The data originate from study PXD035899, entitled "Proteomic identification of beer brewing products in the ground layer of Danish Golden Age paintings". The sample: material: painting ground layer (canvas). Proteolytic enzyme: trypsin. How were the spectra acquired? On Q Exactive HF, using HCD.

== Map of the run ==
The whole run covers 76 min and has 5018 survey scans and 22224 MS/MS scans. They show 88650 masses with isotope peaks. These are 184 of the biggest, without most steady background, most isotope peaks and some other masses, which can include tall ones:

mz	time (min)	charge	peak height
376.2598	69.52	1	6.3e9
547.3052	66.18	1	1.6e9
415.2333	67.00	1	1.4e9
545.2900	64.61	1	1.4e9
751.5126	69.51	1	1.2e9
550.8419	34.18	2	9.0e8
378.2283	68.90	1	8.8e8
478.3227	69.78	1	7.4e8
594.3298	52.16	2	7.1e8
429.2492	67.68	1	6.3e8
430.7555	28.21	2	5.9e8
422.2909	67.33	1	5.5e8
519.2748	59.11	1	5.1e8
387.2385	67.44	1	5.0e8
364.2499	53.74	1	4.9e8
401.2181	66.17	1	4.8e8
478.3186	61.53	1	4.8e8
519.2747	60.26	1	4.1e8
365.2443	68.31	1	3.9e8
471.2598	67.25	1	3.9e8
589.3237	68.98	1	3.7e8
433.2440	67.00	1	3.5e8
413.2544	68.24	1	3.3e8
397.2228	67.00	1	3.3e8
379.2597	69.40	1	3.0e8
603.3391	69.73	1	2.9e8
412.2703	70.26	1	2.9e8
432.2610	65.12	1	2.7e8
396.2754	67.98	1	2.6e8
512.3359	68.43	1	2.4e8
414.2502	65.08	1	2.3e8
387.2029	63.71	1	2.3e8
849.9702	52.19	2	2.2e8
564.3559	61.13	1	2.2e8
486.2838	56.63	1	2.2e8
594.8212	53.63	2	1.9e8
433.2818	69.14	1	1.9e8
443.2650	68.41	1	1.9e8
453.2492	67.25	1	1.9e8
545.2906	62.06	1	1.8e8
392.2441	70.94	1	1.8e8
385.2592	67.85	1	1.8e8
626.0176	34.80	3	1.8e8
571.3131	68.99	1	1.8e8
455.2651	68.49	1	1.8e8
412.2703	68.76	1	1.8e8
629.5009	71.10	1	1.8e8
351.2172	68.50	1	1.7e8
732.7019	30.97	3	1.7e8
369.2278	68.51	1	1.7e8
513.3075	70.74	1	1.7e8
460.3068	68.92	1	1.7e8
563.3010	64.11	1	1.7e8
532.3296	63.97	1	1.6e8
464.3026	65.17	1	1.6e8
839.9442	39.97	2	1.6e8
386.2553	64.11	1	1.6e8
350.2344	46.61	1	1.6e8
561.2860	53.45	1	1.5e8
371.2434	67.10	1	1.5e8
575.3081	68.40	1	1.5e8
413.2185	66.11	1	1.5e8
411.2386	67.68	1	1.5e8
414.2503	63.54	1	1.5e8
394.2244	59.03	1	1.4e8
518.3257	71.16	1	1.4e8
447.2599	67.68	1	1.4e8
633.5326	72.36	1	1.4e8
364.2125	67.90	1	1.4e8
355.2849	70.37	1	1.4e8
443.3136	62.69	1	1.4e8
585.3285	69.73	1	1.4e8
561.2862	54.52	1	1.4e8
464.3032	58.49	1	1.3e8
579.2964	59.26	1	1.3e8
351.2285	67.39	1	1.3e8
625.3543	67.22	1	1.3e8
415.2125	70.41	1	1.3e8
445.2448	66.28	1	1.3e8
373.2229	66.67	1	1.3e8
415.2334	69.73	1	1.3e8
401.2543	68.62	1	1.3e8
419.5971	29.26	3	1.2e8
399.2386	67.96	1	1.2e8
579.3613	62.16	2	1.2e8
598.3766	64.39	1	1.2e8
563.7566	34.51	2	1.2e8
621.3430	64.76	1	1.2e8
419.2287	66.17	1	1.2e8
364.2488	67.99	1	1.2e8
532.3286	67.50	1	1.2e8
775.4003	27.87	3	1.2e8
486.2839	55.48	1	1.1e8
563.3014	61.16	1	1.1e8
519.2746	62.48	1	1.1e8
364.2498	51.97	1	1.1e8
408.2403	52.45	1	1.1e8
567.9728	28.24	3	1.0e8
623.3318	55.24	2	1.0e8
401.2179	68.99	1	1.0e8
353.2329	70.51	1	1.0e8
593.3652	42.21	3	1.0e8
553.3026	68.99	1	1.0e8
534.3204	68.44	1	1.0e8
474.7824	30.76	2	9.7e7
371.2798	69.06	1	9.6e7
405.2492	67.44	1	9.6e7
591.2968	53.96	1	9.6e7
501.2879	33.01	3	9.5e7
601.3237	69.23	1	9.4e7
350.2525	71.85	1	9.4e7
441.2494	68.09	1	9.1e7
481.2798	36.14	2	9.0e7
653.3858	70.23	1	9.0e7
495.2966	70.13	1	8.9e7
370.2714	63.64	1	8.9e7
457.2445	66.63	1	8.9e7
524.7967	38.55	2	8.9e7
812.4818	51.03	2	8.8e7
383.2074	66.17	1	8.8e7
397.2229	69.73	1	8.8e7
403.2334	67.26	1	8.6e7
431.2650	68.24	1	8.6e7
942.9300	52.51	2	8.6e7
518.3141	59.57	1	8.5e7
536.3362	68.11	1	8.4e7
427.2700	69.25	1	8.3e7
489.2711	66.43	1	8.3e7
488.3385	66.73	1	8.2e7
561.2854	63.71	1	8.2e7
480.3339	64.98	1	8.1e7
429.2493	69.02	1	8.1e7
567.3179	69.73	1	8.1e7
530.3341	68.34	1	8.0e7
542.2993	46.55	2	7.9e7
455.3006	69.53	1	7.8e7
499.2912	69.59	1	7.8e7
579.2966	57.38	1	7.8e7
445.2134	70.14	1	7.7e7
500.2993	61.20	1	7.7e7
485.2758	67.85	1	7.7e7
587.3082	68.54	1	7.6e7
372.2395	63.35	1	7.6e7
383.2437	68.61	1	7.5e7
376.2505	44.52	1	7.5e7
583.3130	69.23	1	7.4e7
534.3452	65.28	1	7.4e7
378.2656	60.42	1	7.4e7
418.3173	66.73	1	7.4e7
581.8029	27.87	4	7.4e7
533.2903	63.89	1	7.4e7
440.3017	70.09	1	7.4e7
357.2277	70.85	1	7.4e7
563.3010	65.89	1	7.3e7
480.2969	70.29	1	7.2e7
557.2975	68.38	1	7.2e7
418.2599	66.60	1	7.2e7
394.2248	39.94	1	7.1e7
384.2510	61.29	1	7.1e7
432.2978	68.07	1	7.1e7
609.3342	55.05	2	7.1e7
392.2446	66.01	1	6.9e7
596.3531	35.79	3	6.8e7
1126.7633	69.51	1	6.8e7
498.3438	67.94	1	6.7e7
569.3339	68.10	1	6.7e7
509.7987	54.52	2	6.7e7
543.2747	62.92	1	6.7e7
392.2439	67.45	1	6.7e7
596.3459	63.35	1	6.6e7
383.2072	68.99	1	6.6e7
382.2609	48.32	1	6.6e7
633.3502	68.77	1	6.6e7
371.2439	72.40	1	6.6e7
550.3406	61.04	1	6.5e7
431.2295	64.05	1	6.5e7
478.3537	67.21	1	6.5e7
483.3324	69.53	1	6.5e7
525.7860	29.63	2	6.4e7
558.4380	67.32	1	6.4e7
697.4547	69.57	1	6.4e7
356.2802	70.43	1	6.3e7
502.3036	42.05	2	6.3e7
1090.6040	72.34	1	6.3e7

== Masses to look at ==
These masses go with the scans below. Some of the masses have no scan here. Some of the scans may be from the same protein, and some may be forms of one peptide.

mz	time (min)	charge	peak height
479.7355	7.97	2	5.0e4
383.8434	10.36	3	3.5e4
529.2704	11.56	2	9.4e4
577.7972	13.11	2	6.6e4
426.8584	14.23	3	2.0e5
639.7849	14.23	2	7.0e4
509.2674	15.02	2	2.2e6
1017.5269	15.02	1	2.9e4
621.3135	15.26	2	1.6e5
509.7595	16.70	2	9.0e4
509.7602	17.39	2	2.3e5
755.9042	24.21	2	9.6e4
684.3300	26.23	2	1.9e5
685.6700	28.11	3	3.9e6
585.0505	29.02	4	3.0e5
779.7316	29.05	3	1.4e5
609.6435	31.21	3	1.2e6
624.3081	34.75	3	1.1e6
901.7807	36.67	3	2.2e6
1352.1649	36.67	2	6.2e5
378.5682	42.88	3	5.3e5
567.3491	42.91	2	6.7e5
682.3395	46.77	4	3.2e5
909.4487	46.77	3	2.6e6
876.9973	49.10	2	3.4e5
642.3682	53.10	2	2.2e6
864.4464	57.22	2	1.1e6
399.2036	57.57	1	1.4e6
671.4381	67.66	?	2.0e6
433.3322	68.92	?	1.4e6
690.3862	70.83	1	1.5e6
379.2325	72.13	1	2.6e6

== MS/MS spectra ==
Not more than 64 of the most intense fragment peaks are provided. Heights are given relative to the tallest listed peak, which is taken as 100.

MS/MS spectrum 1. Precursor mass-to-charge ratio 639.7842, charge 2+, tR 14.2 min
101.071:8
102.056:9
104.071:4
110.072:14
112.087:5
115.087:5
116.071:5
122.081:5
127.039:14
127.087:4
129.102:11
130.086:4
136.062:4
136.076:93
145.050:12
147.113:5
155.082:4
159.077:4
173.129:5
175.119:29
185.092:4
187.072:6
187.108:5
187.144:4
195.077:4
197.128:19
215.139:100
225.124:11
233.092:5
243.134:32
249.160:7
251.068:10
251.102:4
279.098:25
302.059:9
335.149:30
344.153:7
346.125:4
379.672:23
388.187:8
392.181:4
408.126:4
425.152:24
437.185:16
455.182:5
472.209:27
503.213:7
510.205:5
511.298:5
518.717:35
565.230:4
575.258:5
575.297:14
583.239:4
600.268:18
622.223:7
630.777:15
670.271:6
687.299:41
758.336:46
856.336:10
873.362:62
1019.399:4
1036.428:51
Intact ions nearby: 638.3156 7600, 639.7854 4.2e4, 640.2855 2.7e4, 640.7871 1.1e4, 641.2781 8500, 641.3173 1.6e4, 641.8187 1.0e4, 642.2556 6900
Top hit: ELYDASQHC[Carbamidomethyl]R
ID confidence: secure, 99%
Matched peaks: imm. Q = 101.071 | a1 = 102.056 | imm. H = 110.072 | imm. R-NH3 = 112.087 | imm. Y = 136.076 | AS internal = 159.077 | y1 = 175.119 | DA internal = 187.072 | a2 = 215.139 | b2-H2O = 225.124 | b2 = 243.134 | YD-CO internal = 251.102 | YD internal = 279.098 | y2 = 335.149 | y5(2+) = 344.153 | y6(2+) = 379.672 | b3-H2O = 388.187 | LYD internal = 392.181 | y7(2+) = 437.185 | y3-NH3 = 455.182 | y3 = 472.209 | b4-H2O = 503.213 | y8-NH3(2+) = 510.205 | y8(2+) = 518.717 | y9(2+) = 575.258 | y4-NH3 = 583.239 | y4 = 600.268 | precursor-H2O(2+) = 630.777 | y5-NH3 = 670.271 | y5 = 687.299 | y6 = 758.336 | y7-NH3 = 856.336 | y7 = 873.362 | y8-NH3 = 1019.399 | y8 = 1036.428

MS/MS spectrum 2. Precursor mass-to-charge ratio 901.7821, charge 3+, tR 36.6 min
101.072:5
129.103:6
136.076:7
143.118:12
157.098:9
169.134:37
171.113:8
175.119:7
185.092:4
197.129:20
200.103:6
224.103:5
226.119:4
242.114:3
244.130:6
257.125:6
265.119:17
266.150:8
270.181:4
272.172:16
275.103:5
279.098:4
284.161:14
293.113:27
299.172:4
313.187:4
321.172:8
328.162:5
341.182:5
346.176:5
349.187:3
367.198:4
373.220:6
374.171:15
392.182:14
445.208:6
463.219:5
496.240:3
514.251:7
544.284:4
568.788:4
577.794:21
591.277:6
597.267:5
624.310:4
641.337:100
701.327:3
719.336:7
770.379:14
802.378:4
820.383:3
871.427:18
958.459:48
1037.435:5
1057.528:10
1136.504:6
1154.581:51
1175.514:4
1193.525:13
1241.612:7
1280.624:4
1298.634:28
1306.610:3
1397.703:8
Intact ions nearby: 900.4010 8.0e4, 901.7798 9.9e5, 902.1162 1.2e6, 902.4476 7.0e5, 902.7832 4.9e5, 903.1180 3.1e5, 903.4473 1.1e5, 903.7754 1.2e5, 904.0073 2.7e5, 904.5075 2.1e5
Top hit: EYVAQQTC[Carbamidomethyl]GVGIVGSPVSTEPGNTPR
ID confidence: secure, 99%
Matched peaks: imm. Q = 101.072 | GV-CO internal = 129.103 | imm. Y = 136.076 | VA-CO internal = 143.118 | GV internal = 157.098 | PV-CO internal = 169.134 | VA internal = 171.113 | y1 = 175.119 | SP internal = 185.092 | PV internal = 197.129 | AQ internal = 200.103 | GSP-H2O internal = 224.103 | VGS-H2O internal = 226.119 | GSP internal = 242.114 | VGS internal = 244.130 | QQ internal = 257.125 | a2 = 265.119 | SPV-H2O internal = 266.150 | VGI internal = 270.181 | y2 = 272.172 | b2-H2O = 275.103 | SPV internal = 284.161 | b2 = 293.113 | VAQ internal = 299.172 | y6(2+) = 321.172 | AQQ internal = 328.162 | VGSP internal = 341.182 | y3 = 373.220 | b3-H2O = 374.171 | b3 = 392.182 | b4-H2O = 445.208 | b4 = 463.219 | PVSTE internal = 514.251 | y5 = 544.284 | y11-H2O(2+) = 568.788 | y11(2+) = 577.794 | b5 = 591.277 | y6-NH3 = 624.310 | y6 = 641.337 | b6-H2O = 701.327 | b6 = 719.336 | y7 = 770.379 | b7-H2O = 802.378 | b7 = 820.383 | y8 = 871.427 | y9 = 958.459 | b9 = 1037.435 | y10 = 1057.528 | b10 = 1136.504 | y11 = 1154.581 | b11-H2O = 1175.514 | b11 = 1193.525 | y12 = 1241.612 | y13-H2O = 1280.624 | y13 = 1298.634 | b12 = 1306.610 | y14 = 1397.703

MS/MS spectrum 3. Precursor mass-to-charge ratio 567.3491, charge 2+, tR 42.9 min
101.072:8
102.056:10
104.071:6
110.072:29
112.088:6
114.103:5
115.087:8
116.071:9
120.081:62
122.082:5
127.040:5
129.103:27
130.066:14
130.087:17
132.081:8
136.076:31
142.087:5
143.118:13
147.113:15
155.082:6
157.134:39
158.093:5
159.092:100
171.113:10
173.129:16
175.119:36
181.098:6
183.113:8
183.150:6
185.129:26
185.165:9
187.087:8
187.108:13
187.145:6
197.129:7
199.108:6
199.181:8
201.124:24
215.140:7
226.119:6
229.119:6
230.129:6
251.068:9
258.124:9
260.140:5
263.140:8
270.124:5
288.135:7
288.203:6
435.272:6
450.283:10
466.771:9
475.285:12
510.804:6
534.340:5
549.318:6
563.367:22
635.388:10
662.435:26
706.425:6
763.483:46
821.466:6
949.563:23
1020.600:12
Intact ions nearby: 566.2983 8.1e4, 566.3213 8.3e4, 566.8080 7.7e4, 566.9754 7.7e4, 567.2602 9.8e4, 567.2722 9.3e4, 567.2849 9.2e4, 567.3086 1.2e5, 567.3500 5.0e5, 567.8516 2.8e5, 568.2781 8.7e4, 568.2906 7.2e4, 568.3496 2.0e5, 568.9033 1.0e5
Top hit: IAWTVLFRK
ID confidence: secure, 99%
Matched peaks: imm. R-NH3 = 112.088 | imm. F = 120.081 | y1-H2O = 129.103 | y1-NH3 = 130.087 | y1 = 147.113 | a2 = 157.134 | imm. W = 159.092 | TV-CO internal = 173.129 | TV-H2O internal = 183.113 | b2 = 185.129 | TV internal = 201.124 | AW-CO internal = 230.129 | AW internal = 258.124 | WT-CO internal = 260.140 | WT-H2O internal = 270.124 | WT internal = 288.135 | y3 = 450.283 | y7-NH3(2+) = 466.771 | y7(2+) = 475.285 | y8(2+) = 510.804 | y4 = 563.367 | y5 = 662.435 | y6 = 763.483 | y7 = 949.563 | y8 = 1020.600

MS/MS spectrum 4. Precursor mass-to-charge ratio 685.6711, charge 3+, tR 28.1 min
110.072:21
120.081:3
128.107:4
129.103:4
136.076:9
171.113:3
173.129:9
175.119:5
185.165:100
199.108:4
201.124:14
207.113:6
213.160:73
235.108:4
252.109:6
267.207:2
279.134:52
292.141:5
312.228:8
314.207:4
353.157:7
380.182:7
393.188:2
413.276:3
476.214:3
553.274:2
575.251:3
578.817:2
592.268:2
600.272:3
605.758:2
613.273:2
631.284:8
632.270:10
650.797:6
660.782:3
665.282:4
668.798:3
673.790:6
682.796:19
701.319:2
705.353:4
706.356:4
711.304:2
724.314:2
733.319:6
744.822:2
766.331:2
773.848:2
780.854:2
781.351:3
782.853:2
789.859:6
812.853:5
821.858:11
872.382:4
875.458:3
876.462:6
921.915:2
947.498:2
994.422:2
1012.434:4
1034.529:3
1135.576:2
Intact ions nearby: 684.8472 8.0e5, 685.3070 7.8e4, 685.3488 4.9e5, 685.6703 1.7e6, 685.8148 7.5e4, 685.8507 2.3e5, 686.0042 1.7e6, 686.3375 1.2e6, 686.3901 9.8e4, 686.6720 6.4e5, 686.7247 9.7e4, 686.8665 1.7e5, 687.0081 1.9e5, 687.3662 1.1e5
Top hit: VLVTPGHC[Carbamidomethyl]NVM[Oxidation]TVHNTPY
ID confidence: favoured, 80%
Competing matches: something unlisted, outside chance, 20%
Matched peaks: imm. H = 110.072 | imm. Y = 136.076 | TP-CO internal = 171.113 | VT-CO internal = 173.129 | a2 = 185.165 | TP internal = 199.108 | VT internal = 201.124 | b2 = 213.160 | HN internal = 252.109 | y2 = 279.134 | PGH internal = 292.141 | b3 = 312.228 | LVT internal = 314.207 | HNT internal = 353.157 | y3 = 380.182 | TPGH internal = 393.188 | b4 = 413.276 | y4-H2O = 476.214 | y5-H2O = 613.273 | y5 = 631.284 | PGHC[Carbamidomethyl]NV internal = 665.282 | y12(2+) = 744.822 | y14-CH4SO(2+) = 789.859 | y14-H2O(2+) = 812.853 | y14(2+) = 821.858 | y15(2+) = 872.382 | y16(2+) = 921.915

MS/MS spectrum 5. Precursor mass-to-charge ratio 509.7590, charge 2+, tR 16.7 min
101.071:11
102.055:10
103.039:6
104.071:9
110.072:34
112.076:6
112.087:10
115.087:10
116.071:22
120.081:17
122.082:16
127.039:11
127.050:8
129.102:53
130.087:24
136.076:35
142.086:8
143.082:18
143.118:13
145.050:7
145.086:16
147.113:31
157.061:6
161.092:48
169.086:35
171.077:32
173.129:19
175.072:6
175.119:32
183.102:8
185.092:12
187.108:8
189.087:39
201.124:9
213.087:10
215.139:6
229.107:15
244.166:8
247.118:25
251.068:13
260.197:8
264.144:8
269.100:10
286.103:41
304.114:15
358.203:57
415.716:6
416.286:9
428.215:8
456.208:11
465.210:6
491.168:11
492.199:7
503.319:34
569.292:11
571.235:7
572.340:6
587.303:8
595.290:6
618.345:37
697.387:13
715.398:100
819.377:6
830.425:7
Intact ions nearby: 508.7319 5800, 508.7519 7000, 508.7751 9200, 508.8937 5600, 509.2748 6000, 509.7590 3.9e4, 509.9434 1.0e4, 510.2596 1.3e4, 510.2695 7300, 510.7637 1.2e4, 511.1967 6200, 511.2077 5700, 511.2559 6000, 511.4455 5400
Top hit: TSDPN[Deamidated]SGVLK
ID confidence: secure, 99%
Matched peaks: y1-H2O = 129.102 | y1-NH3 = 130.087 | y1 = 147.113 | a2 = 161.092 | b2-H2O = 171.077 | DP-CO internal = 185.092 | b2 = 189.087 | DP internal = 213.087 | y2 = 260.197 | b3-H2O = 286.103 | b3 = 304.114 | y7(2+) = 358.203 | y8(2+) = 415.716 | y4 = 416.286 | PN[Deamidated]SGV internal = 456.208 | y5 = 503.319 | PN[Deamidated]SGVL internal = 569.292 | y6 = 618.345 | y7-H2O = 697.387 | y7 = 715.398 | y8 = 830.425

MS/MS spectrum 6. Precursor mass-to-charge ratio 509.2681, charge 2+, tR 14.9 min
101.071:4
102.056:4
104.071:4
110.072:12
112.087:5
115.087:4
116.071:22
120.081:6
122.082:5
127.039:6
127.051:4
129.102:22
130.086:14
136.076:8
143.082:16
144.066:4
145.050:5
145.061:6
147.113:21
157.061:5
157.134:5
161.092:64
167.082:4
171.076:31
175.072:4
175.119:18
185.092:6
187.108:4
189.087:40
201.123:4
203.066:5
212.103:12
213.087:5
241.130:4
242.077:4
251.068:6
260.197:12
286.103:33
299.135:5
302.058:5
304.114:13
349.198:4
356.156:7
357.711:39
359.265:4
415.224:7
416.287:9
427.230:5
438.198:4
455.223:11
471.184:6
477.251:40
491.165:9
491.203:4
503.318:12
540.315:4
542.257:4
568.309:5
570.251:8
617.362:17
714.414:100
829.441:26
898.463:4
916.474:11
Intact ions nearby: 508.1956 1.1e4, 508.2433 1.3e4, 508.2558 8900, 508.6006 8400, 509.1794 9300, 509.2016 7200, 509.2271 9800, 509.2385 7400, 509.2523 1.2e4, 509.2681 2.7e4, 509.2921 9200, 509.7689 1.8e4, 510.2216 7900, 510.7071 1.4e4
Compared with scan 5, this peptide measures about 0.98 Da lighter. Recurring here: that scan's b2, b3, y1, y2, y4 and y5. Shifted by that mass, divided by the ion's charge: scan 5's y6 to 617.362, y7 to 714.414, y7(2+) to 357.711, y8 to 829.441, y8(2+) to 415.224.
Top hit: TSDPNSGVLK
ID confidence: secure, 99%
Matched peaks: SG-H2O internal = 127.051 | y1-H2O = 129.102 | y1-NH3 = 130.086 | SG internal = 145.061 | y1 = 147.113 | a2 = 161.092 | b2-H2O = 171.076 | SD-CO internal = 175.072 | DP-CO internal = 185.092 | b2 = 189.087 | SD internal = 203.066 | PN internal = 212.103 | DP internal = 213.087 | y2 = 260.197 | b3-H2O = 286.103 | PNS internal = 299.135 | b3 = 304.114 | y7-NH3(2+) = 349.198 | PNSG internal = 356.156 | y7(2+) = 357.711 | y3 = 359.265 | y8(2+) = 415.224 | y4 = 416.287 | PNSGV internal = 455.223 | y5 = 503.318 | PNSGVL internal = 568.309 | y6 = 617.362 | y7 = 714.414 | y8 = 829.441 | y9-H2O = 898.463 | y9 = 916.474

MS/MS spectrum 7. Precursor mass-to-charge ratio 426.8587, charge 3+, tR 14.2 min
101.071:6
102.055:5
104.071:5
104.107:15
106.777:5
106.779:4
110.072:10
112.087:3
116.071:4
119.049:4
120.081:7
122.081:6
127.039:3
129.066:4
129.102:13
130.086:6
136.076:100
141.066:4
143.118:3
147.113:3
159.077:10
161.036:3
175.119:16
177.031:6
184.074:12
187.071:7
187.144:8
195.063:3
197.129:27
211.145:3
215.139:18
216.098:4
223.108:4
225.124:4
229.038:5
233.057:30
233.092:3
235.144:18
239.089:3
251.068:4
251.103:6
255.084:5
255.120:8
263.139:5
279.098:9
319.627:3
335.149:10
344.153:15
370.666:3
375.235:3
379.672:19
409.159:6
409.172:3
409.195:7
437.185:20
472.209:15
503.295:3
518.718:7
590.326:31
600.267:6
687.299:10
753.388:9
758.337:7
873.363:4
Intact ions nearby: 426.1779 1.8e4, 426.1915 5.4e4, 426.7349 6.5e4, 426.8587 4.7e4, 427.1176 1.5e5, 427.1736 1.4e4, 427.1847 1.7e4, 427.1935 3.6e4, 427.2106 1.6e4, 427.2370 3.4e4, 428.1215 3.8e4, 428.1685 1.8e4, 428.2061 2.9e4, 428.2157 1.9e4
The same neutral mass as scan 1, at another charge and at about the same time. The peaks in common include scan 1's y4, y5, y5(2+), y6, y6(2+), y7, y7(2+) and y8(2+).
Top hit: ELYDASQHC[Carbamidomethyl]R
ID confidence: secure, 99%
Matched peaks: imm. Q = 101.071 | a1 = 102.055 | imm. H = 110.072 | imm. R-NH3 = 112.087 | imm. Y = 136.076 | AS-H2O internal = 141.066 | AS internal = 159.077 | y1 = 175.119 | DA internal = 187.071 | a2 = 215.139 | SQ internal = 216.098 | b2-H2O = 225.124 | YD-CO internal = 251.103 | YD internal = 279.098 | y2 = 335.149 | y5(2+) = 344.153 | y6-H2O(2+) = 370.666 | y6(2+) = 379.672 | y7(2+) = 437.185 | y3 = 472.209 | y8(2+) = 518.718 | y4 = 600.267 | y5 = 687.299 | y6 = 758.337 | y7 = 873.363

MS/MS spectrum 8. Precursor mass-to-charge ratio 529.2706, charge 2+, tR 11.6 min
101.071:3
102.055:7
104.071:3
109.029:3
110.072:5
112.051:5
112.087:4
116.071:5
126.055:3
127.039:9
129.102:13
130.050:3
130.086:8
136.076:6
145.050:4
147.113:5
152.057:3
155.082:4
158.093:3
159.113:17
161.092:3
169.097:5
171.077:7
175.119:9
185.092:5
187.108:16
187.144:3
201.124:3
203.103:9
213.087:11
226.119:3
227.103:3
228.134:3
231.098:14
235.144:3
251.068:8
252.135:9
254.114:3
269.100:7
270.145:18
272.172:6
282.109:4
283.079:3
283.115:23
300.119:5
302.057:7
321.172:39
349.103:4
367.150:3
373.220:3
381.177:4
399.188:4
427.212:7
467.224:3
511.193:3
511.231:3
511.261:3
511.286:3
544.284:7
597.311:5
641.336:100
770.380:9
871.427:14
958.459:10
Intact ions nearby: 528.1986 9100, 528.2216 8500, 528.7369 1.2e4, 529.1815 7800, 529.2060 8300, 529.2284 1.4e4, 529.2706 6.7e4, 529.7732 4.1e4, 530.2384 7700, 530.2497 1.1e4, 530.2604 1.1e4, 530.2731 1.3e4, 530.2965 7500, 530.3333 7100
Compared with scan 2, the neutral mass is about 1645.80 Da lighter. Recurring here: scan 2's y2, y3, y5, y6, y6(2+), y7, y8 and y9.
Top hit: VSTEPGNTPR
ID confidence: secure, 99%
Matched peaks: imm. E = 102.055 | imm. R-NH3 = 112.087 | PG internal = 155.082 | y1-NH3 = 158.093 | a2 = 159.113 | b2-H2O = 169.097 | y1 = 175.119 | b2 = 187.108 | TE-CO internal = 203.103 | TE-H2O internal = 213.087 | EP internal = 227.103 | TE internal = 231.098 | b3-H2O = 270.145 | y2 = 272.172 | y6(2+) = 321.172 | y3 = 373.220 | b4-H2O = 399.188 | y8-H2O(2+) = 427.212 | PGNTP internal = 467.224 | y5 = 544.284 | y6 = 641.336 | y7 = 770.380 | y8 = 871.427 | y9 = 958.459

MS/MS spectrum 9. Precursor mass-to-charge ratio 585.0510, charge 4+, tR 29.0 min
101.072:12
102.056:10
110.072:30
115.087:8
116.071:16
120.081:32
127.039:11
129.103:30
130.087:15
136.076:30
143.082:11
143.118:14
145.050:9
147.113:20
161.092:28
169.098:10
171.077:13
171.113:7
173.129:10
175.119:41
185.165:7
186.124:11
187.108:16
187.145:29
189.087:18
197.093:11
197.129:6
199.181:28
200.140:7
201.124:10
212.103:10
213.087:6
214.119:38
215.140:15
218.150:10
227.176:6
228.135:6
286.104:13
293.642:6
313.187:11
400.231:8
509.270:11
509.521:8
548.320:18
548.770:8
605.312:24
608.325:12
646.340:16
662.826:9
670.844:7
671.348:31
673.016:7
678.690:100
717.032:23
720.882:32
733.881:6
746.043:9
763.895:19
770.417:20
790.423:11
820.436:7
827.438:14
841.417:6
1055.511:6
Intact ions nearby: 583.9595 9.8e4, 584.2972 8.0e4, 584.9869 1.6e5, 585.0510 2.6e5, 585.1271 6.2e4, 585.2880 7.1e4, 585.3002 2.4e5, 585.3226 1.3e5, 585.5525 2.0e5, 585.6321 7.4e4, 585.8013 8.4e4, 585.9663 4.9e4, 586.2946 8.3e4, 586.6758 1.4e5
Top hit: TSDPNSGVLK[Methyl]DLPGC[Carbamidomethyl]PREPQR
ID confidence: probable, 90%
Matched peaks: imm. Q = 101.072 | imm. E = 102.056 | a2 = 161.092 | b2-H2O = 171.077 | y1 = 175.119 | b2 = 189.087 | b3-H2O = 286.104 | y3 = 400.231 | y18(4+) = 509.270 | y18(4+) iso1 = 509.521 | y9(2+) = 548.770 | y10(2+) = 605.312 | y16(3+) = 608.325 | y17(3+) = 646.340 | y11(2+) = 662.826 | y18(3+) = 678.690 | y19(3+) = 717.032 | y12(2+) = 733.881 | y20(3+) = 746.043 | y13(2+) = 790.423

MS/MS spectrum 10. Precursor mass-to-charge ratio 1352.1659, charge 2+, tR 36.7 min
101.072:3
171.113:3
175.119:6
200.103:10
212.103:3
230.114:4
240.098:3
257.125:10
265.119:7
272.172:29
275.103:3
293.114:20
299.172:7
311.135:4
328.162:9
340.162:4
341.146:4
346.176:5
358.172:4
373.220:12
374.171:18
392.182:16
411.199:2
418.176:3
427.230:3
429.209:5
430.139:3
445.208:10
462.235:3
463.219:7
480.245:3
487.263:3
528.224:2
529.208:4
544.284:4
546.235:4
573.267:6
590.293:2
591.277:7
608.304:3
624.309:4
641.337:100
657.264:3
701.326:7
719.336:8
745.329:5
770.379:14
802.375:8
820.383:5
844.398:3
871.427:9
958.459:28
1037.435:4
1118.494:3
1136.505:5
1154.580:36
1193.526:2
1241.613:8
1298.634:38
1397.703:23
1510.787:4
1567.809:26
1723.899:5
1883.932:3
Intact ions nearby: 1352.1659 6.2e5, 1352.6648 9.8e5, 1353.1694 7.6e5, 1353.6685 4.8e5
Same neutral mass as scan 2, at another charge and at about the same time. Recurring here: that scan's y6, y7, y8, y9, y11, y12, y13 and y14.
Top hit: EYVAQQTC[Carbamidomethyl]GVGIVGSPVSTEPGNTPR
ID confidence: secure, 99%
Matched peaks: imm. Q = 101.072 | VA internal = 171.113 | y1 = 175.119 | AQ internal = 200.103 | QT-H2O internal = 212.103 | QT internal = 230.114 | QQ internal = 257.125 | a2 = 265.119 | y2 = 272.172 | b2-H2O = 275.103 | b2 = 293.114 | VAQ internal = 299.172 | AQQ internal = 328.162 | QQT-H2O internal = 340.162 | QQT internal = 358.172 | y3 = 373.220 | b3-H2O = 374.171 | b3 = 392.182 | TC[Carbamidomethyl]GV internal = 418.176 | VAQQ internal = 427.230 | AQQT internal = 429.209 | b4-H2O = 445.208 | YVAQ internal = 462.235 | b4 = 463.219 | y4 = 487.263 | y5 = 544.284 | b5-H2O = 573.267 | b5 = 591.277 | y6-NH3 = 624.309 | y6 = 641.337 | b6-H2O = 701.326 | b6 = 719.336 | y7 = 770.379 | b7-H2O = 802.375 | b7 = 820.383 | y8 = 871.427 | y9 = 958.459 | b9 = 1037.435 | b10-H2O = 1118.494 | b10 = 1136.505 | y11 = 1154.580 | b11 = 1193.526 | y12 = 1241.613 | y13 = 1298.634 | y14 = 1397.703 | y15 = 1510.787 | y16 = 1567.809 | y18 = 1723.899 | y19 = 1883.932

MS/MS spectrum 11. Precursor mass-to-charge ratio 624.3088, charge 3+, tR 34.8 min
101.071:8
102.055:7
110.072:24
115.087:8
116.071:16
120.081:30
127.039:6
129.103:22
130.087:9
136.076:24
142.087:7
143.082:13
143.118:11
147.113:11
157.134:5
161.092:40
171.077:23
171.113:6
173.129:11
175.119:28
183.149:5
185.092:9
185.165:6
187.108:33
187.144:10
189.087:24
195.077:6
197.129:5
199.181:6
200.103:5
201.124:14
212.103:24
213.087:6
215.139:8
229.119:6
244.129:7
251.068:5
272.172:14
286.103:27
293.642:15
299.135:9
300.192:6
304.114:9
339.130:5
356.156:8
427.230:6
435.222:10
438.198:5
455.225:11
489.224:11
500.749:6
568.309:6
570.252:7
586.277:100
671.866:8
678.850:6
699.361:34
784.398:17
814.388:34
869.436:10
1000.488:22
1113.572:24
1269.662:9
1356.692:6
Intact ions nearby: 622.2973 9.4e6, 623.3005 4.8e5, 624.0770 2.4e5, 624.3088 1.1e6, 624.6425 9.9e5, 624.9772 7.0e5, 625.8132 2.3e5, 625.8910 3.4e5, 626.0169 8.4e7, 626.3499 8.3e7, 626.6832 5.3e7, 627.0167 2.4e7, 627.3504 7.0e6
Compared with scan 6, the neutral mass is about 853.38 Da heavier. Recurring here: that scan's b2 and b3. Moved by the same mass, divided by the ion's charge: scan 6's y1 to 1000.488 (y8 here), y2 to 1113.572 (y9 here), y4 to 1269.662 (y11 here), y5 to 1356.692 (y12 here), y7(2+) to 784.398 (y14(2+) here).
Top hit: TSDPNSGVLK[Carboxymethyl]DLPGC[Carbamidomethyl]PR
ID confidence: favoured, 75%
Competing matches: something unlisted, outside chance, 25%
Matched peaks: a2 = 161.092 | b2-H2O = 171.077 | y1 = 175.119 | DP-CO internal = 185.092 | b2 = 189.087 | DL-CO internal = 201.124 | PN internal = 212.103 | DP internal = 213.087 | DL internal = 229.119 | SGV internal = 244.129 | y2 = 272.172 | b3-H2O = 286.103 | y5(2+) = 293.642 | PNS internal = 299.135 | LK[Carboxymethyl] internal = 300.192 | b3 = 304.114 | PNSG internal = 356.156 | PNSGV internal = 455.225 | y4 = 489.224 | y8(2+) = 500.749 | PNSGVL internal = 568.309 | y5 = 586.277 | y12(2+) = 678.850 | y6 = 699.361 | y14(2+) = 784.398 | y7 = 814.388 | y8 = 1000.488 | y9 = 1113.572 | y11 = 1269.662 | y12 = 1356.692

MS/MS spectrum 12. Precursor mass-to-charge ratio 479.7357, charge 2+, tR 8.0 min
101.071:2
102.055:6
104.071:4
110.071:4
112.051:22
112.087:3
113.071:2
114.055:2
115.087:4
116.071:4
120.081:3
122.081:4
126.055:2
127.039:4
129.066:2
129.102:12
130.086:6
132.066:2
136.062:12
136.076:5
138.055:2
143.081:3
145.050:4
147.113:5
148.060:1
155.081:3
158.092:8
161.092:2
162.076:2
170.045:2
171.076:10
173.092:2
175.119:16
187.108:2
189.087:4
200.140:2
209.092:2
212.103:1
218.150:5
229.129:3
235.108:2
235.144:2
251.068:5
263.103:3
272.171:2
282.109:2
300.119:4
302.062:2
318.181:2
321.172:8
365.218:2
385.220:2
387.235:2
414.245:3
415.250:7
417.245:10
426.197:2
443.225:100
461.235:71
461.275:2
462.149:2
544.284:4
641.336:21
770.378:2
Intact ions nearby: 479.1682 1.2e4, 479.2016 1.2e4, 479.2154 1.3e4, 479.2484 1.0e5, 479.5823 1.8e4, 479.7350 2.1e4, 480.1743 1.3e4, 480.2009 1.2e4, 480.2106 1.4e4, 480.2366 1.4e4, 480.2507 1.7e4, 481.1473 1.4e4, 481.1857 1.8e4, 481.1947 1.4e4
Compared with scan 8, the neutral mass is about 99.07 Da lighter. Shared peaks include that scan's y1, y2, y5, y6, y6(2+) and y7.
Top hit: STEPGNTPR
ID confidence: secure, 99%
Matched peaks: imm. E = 102.055 | imm. R-NH3 = 112.087 | y1-NH3 = 158.092 | a2 = 161.092 | b2-H2O = 171.076 | y1 = 175.119 | b2 = 189.087 | y2 = 272.171 | b3-H2O = 300.119 | y6(2+) = 321.172 | y5 = 544.284 | y6 = 641.336 | y7 = 770.378

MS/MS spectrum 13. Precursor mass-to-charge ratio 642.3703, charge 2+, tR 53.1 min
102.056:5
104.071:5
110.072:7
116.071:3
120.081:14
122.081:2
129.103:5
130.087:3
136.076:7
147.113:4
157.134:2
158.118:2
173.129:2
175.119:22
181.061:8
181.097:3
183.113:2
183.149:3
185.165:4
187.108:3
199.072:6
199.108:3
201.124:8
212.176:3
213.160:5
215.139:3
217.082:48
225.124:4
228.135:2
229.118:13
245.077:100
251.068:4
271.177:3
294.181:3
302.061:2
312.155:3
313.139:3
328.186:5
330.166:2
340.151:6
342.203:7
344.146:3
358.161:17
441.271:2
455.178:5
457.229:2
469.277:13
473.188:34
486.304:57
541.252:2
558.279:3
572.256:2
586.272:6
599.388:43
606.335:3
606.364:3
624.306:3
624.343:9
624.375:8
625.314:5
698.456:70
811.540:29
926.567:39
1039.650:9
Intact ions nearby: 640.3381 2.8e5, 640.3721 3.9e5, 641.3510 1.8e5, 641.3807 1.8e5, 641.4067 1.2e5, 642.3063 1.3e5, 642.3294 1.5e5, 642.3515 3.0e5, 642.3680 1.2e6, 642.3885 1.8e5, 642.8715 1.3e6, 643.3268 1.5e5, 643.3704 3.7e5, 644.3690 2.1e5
Top hit: DELDIVIPTIR
ID confidence: secure, 99%
Matched peaks: imm. E = 102.056 | y1 = 175.119 | PT-H2O internal = 181.097 | IV-CO internal = 185.165 | PT internal = 199.108 | LD-CO internal = 201.124 | IV internal = 213.160 | TI internal = 215.139 | a2 = 217.082 | LD internal = 229.118 | b2 = 245.077 | y2-NH3 = 271.177 | DIV internal = 328.186 | a3 = 330.166 | b3-H2O = 340.151 | LDI internal = 342.203 | b3 = 358.161 | LDIV internal = 441.271 | b4-H2O = 455.178 | y4-NH3 = 469.277 | b4 = 473.188 | y4 = 486.304 | a5 = 558.279 | b5 = 586.272 | y5 = 599.388 | y6 = 698.456 | y7 = 811.540 | y8 = 926.567 | y9 = 1039.650

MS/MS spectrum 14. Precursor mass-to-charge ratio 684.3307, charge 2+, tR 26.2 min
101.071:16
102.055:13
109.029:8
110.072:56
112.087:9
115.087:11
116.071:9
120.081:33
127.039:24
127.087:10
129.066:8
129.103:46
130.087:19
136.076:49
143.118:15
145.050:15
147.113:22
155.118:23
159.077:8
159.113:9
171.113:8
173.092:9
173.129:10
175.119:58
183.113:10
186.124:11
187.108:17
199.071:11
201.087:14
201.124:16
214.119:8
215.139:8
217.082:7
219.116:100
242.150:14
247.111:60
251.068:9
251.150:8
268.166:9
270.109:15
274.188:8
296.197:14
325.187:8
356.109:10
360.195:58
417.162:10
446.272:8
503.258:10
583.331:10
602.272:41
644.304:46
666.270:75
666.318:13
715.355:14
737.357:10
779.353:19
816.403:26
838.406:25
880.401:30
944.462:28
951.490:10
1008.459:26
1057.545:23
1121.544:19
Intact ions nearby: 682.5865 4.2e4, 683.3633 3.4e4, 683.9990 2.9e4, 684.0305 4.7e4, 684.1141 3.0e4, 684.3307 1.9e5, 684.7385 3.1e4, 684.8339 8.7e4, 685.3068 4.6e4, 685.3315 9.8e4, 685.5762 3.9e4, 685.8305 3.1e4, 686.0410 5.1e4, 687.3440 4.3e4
Top hit: M[Oxidation]VLQTLPSM[Oxidation]C[Carbamidomethyl]R
ID confidence: favoured, 80%
Competing matches: something unlisted, outside chance, 20%
Matched peaks: imm. Q = 101.071 | imm. R-NH3 = 112.087 | y1 = 175.119 | b2-CH4SO = 183.113 | a2 = 219.116 | b2 = 247.111 | b3-CH4SO = 296.197 | b3 = 360.195 | y5-CH4SO = 602.272 | y5 = 666.270 | y6-CH4SO = 715.355 | y6 = 779.353 | y7-CH4SO = 816.403 | y7 = 880.401 | y8-CH4SO = 944.462 | y8 = 1008.459 | y9-CH4SO = 1057.545 | y9 = 1121.544

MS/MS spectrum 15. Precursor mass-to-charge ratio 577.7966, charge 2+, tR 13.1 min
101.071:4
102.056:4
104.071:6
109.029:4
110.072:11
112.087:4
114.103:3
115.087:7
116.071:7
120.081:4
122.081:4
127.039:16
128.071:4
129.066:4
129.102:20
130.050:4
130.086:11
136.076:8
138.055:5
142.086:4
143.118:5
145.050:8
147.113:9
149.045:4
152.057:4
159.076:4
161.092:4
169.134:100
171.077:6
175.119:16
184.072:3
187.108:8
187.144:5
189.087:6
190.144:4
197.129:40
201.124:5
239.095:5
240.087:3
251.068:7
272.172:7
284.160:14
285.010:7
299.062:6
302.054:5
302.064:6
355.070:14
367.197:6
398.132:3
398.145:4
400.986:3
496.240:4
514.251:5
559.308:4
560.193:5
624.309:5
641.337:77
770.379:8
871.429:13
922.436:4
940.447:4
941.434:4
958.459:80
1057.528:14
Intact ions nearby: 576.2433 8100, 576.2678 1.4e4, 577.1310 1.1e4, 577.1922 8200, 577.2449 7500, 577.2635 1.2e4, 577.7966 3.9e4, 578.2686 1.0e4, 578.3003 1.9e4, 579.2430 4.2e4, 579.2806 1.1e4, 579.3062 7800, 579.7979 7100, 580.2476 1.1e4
Compared with scan 8, this peptide measures about 97.05 Da heavier. The peaks in common include scan 8's y1, y2, y6, y7, y8 and y9. Moved by the same mass: that scan's b2 to 284.160 (b3 here).
Top hit: PVSTEPGNTPR
ID confidence: secure, 99%
Matched peaks: imm. E = 102.056 | imm. R-NH3 = 112.087 | ST-CO internal = 161.092 | a2 = 169.134 | ST-H2O internal = 171.077 | y1 = 175.119 | VS internal = 187.108 | ST internal = 189.087 | b2 = 197.129 | y2 = 272.172 | b3 = 284.160 | b4-H2O = 367.197 | b5-H2O = 496.240 | b5 = 514.251 | y6-NH3 = 624.309 | y6 = 641.337 | y7 = 770.379 | y8 = 871.429 | y9-H2O = 940.447 | y9-NH3 = 941.434 | y9 = 958.459 | y10 = 1057.528

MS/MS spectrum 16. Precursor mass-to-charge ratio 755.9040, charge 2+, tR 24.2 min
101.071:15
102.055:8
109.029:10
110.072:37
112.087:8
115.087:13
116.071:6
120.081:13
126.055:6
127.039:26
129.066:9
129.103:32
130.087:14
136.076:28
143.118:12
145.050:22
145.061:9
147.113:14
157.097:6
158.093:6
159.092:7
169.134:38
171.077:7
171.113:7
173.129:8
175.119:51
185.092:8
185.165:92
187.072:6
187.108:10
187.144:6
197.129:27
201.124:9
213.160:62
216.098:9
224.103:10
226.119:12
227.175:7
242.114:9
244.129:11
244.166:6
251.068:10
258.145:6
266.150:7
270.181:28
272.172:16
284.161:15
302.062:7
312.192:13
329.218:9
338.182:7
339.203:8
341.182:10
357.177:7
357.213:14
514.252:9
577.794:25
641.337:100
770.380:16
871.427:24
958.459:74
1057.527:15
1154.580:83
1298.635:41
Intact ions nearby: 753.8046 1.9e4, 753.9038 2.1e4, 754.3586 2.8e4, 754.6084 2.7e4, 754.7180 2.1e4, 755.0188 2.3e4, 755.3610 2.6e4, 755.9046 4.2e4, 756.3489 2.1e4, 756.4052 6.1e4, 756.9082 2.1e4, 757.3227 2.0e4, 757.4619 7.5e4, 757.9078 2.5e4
Compared with scan 15, the neutral mass is about 356.21 Da heavier. Shared peaks include that scan's y1, y2, y6, y7, y8, y9 and y10.
Top hit: IVGSPVSTEPGNTPR
ID confidence: secure, 99%
Matched peaks: imm. E = 102.055 | imm. R-NH3 = 112.087 | VG-CO internal = 129.103 | GS internal = 145.061 | VG internal = 157.097 | y1-NH3 = 158.093 | PV-CO internal = 169.134 | y1 = 175.119 | SP internal = 185.092 | a2 = 185.165 | VS internal = 187.108 | PV internal = 197.129 | b2 = 213.160 | NT internal = 216.098 | GSP-H2O internal = 224.103 | VGS-H2O internal = 226.119 | GSP internal = 242.114 | VGS internal = 244.129 | SPV-H2O internal = 266.150 | b3 = 270.181 | y2 = 272.172 | SPV internal = 284.161 | a4 = 329.218 | b4-H2O = 339.203 | VGSP internal = 341.182 | b4 = 357.213 | PVSTE internal = 514.252 | y11(2+) = 577.794 | y6 = 641.337 | y7 = 770.380 | y8 = 871.427 | y9 = 958.459 | y10 = 1057.527 | y11 = 1154.580 | y13 = 1298.635

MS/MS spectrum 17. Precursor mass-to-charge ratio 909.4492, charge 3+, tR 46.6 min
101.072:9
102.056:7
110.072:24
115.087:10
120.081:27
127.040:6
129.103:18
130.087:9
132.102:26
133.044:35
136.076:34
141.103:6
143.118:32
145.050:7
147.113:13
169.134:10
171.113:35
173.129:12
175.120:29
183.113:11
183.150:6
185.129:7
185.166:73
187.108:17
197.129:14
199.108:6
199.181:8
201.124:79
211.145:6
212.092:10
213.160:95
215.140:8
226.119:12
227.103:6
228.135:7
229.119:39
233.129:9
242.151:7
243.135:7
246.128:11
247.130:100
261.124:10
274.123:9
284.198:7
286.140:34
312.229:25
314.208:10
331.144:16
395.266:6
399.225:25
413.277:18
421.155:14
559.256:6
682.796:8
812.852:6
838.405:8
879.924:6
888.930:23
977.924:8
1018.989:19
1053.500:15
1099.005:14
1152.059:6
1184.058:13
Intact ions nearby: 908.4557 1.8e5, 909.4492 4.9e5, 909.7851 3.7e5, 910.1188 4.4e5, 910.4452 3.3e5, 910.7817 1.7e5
Top hit: VLVTPGHC[Carbamidomethyl]NVM[Oxidation]TVHNTPYC[Carbamidomethyl]LGLDI
ID confidence: probable, 90%
Matched peaks: imm. H = 110.072 | y1 = 132.102 | imm. C(cam) = 133.044 | imm. Y = 136.076 | LG-CO internal = 143.118 | LG internal = 171.113 | VT-CO internal = 173.129 | VT-H2O internal = 183.113 | a2 = 185.166 | TP internal = 199.108 | VT internal = 201.124 | b2 = 213.160 | y2-H2O = 229.119 | PY-CO internal = 233.129 | C[Carbamidomethyl]L-CO internal = 246.128 | y2 = 247.130 | PY internal = 261.124 | C[Carbamidomethyl]L internal = 274.123 | LGL internal = 284.198 | GLD internal = 286.140 | b3 = 312.229 | LVT internal = 314.208 | C[Carbamidomethyl]LG internal = 331.144 | b4-H2O = 395.266 | y4-H2O = 399.225 | b4 = 413.277 | PYC[Carbamidomethyl] internal = 421.155 | b15(2+) = 838.405 | b16-H2O(2+) = 879.924 | b16(2+) = 888.930 | b18(2+) = 1018.989 | b19(2+) = 1099.005 | b21(2+) = 1184.058

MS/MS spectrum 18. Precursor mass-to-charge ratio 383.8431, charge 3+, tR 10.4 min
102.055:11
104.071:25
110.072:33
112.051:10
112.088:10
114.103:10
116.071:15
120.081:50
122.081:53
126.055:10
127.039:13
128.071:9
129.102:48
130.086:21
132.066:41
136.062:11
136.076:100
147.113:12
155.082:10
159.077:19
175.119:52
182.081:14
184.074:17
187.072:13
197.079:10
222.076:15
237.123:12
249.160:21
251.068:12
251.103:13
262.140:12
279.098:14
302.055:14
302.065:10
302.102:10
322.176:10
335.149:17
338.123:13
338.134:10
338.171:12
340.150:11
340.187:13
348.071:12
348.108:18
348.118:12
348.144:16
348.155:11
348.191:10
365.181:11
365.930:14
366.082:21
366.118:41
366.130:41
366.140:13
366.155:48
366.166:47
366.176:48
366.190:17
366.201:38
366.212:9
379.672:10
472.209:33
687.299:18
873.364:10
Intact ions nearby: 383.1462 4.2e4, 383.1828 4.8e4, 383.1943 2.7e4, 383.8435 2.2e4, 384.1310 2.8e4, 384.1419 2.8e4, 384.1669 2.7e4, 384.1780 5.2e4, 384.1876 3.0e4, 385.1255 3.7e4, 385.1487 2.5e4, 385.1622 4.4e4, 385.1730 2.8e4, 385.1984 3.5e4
Against scan 1, the neutral mass is about 129.05 Da lighter. Shared peaks include scan 1's y1, y2, y3, y5, y6(2+) and y7.
Top hit: LYDASQHC[Carbamidomethyl]R
ID confidence: probable, 85%
Competing matches: something unlisted, outside chance, 15%
Matched peaks: imm. H = 110.072 | imm. R-NH3 = 112.088 | imm. Y = 136.076 | y1 = 175.119 | a2 = 249.160 | y2 = 335.149 | y6(2+) = 379.672 | y3 = 472.209 | y5 = 687.299 | y7 = 873.364

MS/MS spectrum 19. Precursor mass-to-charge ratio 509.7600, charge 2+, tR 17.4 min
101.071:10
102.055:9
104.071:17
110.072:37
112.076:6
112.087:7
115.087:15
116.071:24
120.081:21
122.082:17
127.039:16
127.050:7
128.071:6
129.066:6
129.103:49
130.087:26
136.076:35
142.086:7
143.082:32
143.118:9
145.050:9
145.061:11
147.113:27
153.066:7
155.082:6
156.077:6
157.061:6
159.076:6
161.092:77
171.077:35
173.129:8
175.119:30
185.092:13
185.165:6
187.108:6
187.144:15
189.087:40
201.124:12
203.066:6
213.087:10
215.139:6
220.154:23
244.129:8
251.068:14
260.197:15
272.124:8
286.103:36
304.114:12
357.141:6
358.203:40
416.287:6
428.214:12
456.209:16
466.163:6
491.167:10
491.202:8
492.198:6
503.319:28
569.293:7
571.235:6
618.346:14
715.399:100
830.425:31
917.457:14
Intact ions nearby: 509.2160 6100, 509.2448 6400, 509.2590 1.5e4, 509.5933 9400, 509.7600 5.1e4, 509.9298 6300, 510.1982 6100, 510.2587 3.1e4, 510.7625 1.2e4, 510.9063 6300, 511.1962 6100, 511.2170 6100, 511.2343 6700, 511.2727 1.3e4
The same precursor as scan 5. The peaks in common include that scan's y1, y2, y4, y5, y6, y7, y7(2+) and y8.
Top hit: TSDPN[Deamidated]SGVLK
ID confidence: secure, 99%
Matched peaks: SG-H2O internal = 127.050 | y1-H2O = 129.103 | y1-NH3 = 130.087 | SG internal = 145.061 | y1 = 147.113 | a2 = 161.092 | b2-H2O = 171.077 | DP-CO internal = 185.092 | b2 = 189.087 | SD internal = 203.066 | DP internal = 213.087 | SGV internal = 244.129 | y2 = 260.197 | b3-H2O = 286.103 | b3 = 304.114 | PN[Deamidated]SG internal = 357.141 | y7(2+) = 358.203 | y4 = 416.287 | PN[Deamidated]SGV internal = 456.209 | y5 = 503.319 | PN[Deamidated]SGVL internal = 569.293 | y6 = 618.346 | y7 = 715.399 | y8 = 830.425 | y9 = 917.457

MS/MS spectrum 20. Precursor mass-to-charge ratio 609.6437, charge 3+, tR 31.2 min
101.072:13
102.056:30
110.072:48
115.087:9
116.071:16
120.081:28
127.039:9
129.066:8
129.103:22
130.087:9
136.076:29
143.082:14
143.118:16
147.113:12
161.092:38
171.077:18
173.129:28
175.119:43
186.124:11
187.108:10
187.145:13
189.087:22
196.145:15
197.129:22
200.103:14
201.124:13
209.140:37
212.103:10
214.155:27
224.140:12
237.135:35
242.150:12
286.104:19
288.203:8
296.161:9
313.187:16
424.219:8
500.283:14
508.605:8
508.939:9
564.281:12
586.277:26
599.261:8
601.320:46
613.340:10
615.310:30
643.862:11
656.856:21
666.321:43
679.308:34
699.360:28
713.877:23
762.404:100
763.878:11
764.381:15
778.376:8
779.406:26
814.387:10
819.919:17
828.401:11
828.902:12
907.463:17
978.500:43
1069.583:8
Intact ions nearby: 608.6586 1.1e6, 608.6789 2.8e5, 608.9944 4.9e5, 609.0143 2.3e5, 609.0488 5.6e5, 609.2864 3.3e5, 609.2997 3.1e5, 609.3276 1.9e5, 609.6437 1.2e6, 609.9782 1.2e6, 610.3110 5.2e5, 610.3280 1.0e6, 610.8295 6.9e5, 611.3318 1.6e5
Top hit: no reliable match

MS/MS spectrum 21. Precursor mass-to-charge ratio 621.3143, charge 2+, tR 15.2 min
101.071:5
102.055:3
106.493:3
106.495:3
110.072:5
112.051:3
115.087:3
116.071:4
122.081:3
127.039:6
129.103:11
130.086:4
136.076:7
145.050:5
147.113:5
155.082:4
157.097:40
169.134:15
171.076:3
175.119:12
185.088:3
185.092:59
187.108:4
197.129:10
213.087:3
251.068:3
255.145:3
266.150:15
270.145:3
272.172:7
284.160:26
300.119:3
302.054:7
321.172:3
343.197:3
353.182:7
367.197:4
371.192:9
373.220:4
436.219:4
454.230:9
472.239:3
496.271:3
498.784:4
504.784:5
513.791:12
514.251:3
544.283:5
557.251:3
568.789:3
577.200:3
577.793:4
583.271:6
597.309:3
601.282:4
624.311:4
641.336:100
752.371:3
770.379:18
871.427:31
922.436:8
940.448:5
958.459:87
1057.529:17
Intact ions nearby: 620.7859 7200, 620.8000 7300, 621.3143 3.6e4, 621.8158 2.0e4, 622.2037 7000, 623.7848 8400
Against scan 15, this peptide measures about 87.04 Da heavier. Recurring here: scan 15's y1, y2, y6, y7, y8, y9 and y10. Moved by the same mass: that scan's b2 to 284.160 (b3 here), b3 to 371.192 (b4 here), b5 to 601.282 (b6 here).
Top hit: SPVSTEPGNTPR
ID confidence: secure, 99%
Matched peaks: imm. E = 102.055 | PG internal = 155.082 | a2 = 157.097 | PV-CO internal = 169.134 | y1 = 175.119 | b2 = 185.092 | VS internal = 187.108 | PV internal = 197.129 | y2-NH3 = 255.145 | b3-H2O = 266.150 | y2 = 272.172 | b3 = 284.160 | y6(2+) = 321.172 | a4 = 343.197 | b4-H2O = 353.182 | b4 = 371.192 | y3 = 373.220 | y8(2+) = 436.219 | b5-H2O = 454.230 | b5 = 472.239 | PVSTE internal = 514.251 | y5 = 544.283 | y11-H2O(2+) = 568.789 | y11(2+) = 577.793 | b6-H2O = 583.271 | b6 = 601.282 | y6-NH3 = 624.311 | y6 = 641.336 | y7-H2O = 752.371 | y7 = 770.379 | y8 = 871.427 | y9-H2O = 940.448 | y9 = 958.459 | y10 = 1057.529

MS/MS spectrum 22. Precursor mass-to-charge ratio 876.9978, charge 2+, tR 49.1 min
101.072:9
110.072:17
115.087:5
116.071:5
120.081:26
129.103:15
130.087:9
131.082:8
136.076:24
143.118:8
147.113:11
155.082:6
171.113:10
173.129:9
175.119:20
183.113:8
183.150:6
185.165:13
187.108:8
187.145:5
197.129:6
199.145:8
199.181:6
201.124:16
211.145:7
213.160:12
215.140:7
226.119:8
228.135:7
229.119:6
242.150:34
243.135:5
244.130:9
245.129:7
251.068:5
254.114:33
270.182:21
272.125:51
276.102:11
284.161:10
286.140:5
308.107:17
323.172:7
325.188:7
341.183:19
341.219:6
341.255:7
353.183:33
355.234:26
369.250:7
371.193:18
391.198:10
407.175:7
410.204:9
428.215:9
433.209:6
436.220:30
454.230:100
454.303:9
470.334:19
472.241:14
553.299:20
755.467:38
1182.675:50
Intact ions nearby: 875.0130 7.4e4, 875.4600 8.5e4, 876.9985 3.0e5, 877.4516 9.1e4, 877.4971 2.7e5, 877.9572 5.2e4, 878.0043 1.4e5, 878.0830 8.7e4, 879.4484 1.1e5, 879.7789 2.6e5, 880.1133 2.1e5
Top hit: [Acetyl]-AGTVTVPGSSVPSTPLLK
ID confidence: probable, 90%
Matched peaks: y1-H2O = 129.103 | y1-NH3 = 130.087 | y1 = 147.113 | PG internal = 155.082 | TV-CO internal = 173.129 | TV-H2O internal = 183.113 | PL-CO internal = 183.150 | SV internal = 187.108 | VP internal = 197.129 | TV internal = 201.124 | PL internal = 211.145 | a3 = 244.130 | b3-H2O = 254.114 | b3 = 272.125 | SVP internal = 284.161 | PST internal = 286.140 | VPGS internal = 341.183 | b4-H2O = 353.183 | b4 = 371.193 | PGSSV internal = 428.215 | b5-H2O = 454.230 | y4 = 470.334 | b5 = 472.241 | b6-H2O = 553.299 | y7 = 755.467 | y12 = 1182.675

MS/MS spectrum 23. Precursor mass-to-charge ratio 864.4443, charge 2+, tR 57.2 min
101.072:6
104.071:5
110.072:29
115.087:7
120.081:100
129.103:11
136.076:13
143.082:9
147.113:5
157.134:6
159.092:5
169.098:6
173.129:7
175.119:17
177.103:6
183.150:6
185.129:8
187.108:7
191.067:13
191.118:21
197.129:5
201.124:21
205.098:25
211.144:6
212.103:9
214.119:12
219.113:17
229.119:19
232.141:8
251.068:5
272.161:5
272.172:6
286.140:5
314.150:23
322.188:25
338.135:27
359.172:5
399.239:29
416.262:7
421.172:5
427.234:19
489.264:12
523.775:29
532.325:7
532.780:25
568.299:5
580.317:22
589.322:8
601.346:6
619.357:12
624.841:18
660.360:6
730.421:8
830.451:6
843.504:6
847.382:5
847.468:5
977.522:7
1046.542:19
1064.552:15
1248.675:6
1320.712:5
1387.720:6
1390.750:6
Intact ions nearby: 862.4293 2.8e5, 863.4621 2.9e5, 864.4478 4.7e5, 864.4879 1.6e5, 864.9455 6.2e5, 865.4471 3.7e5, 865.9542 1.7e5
Top hit: no confident match

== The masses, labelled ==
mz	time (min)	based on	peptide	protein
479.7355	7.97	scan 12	STEPGNTPR	Alpha-amylase/trypsin inhibitor CM2 (P16851)
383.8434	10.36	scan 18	LYDASQHC[Carbamidomethyl]R	Alpha-amylase/trypsin inhibitor CM2 (P16851)
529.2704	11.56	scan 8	VSTEPGNTPR	Alpha-amylase/trypsin inhibitor CM2 (P16851)
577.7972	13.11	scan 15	PVSTEPGNTPR	Alpha-amylase/trypsin inhibitor CM2 (P16851)
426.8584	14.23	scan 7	ELYDASQHC[Carbamidomethyl]R	Alpha-amylase/trypsin inhibitor CM2 (P16851)
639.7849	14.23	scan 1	ELYDASQHC[Carbamidomethyl]R	Alpha-amylase/trypsin inhibitor CM2 (P16851)
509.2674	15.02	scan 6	TSDPNSGVLK	Alpha-amylase/trypsin inhibitor CM2 (P16851)
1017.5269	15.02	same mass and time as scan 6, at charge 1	TSDPNSGVLK	Alpha-amylase/trypsin inhibitor CM2 (P16851)
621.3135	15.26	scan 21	SPVSTEPGNTPR	Alpha-amylase/trypsin inhibitor CM2 (P16851)
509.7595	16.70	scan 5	TSDPN[Deamidated]SGVLK	Alpha-amylase/trypsin inhibitor CM2 (P16851)
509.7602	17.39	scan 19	TSDPN[Deamidated]SGVLK	Alpha-amylase/trypsin inhibitor CM2 (P16851)
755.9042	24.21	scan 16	IVGSPVSTEPGNTPR	Alpha-amylase/trypsin inhibitor CM2 (P16851)
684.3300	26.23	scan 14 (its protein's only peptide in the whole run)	M[Oxidation]VLQTLPSM[Oxidation]C[Carbamidomethyl]R (uncertain)	Bifunctional inhibitor/plant lipid transfer protein/seed storage helical domain-containing protein (M0VEH1), if the peptide is right (rests on one peptide)
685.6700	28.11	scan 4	VLVTPGHC[Carbamidomethyl]NVM[Oxidation]TVHNTPY (uncertain)	Alpha-amylase/trypsin inhibitor CM2 (P16851), if the peptide is right
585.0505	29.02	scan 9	TSDPNSGVLK[Methyl]DLPGC[Carbamidomethyl]PREPQR	Alpha-amylase/trypsin inhibitor CM2 (P16851)
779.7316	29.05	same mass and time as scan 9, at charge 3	TSDPNSGVLK[Methyl]DLPGC[Carbamidomethyl]PREPQR	Alpha-amylase/trypsin inhibitor CM2 (P16851)
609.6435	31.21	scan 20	no label	-
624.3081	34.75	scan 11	TSDPNSGVLK[Carboxymethyl]DLPGC[Carbamidomethyl]PR (uncertain)	Alpha-amylase/trypsin inhibitor CM2 (P16851), if the peptide is right
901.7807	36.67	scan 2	EYVAQQTC[Carbamidomethyl]GVGIVGSPVSTEPGNTPR	Alpha-amylase/trypsin inhibitor CM2 (P16851)
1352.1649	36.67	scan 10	EYVAQQTC[Carbamidomethyl]GVGIVGSPVSTEPGNTPR	Alpha-amylase/trypsin inhibitor CM2 (P16851)
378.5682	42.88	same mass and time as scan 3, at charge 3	IAWTVLFRK	RPL24A (or a close relative)
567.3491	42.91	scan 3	IAWTVLFRK	RPL24A (or a close relative)
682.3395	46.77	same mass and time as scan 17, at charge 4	VLVTPGHC[Carbamidomethyl]NVM[Oxidation]TVHNTPYC[Carbamidomethyl]LGLDI	Alpha-amylase/trypsin inhibitor CM2 (P16851)
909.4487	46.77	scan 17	VLVTPGHC[Carbamidomethyl]NVM[Oxidation]TVHNTPYC[Carbamidomethyl]LGLDI	Alpha-amylase/trypsin inhibitor CM2 (P16851)
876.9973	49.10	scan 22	[Acetyl]-AGTVTVPGSSVPSTPLLK	UDP-arabinopyranose mutase (A0A3B6JJQ0)
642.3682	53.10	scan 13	DELDIVIPTIR	UDP-arabinopyranose mutase (A0A3B6JJQ0)
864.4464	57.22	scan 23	no label	-
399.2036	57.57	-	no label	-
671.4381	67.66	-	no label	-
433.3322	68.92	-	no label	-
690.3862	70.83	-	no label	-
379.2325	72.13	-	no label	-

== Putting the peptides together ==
- Scans 1, 2, 5, 6, 7, 8, 9, 10, 12, 15, 16, 17, 18, 19 and 21: 11 peptides of Alpha-amylase/trypsin inhibitor CM2 (P16851, Triticum aestivum). These scans cover residues 46-71, 77-86, 97-117 and 122-145 of its 145 residues. Scans 4 and 11 may belong here too.
- Scans 13 and 22: 2 peptides of UDP-arabinopyranose mutase (LOC123097184, A0A3B6JJQ0, Triticum aestivum). These scans cover residues 2-30 of its 409 residues.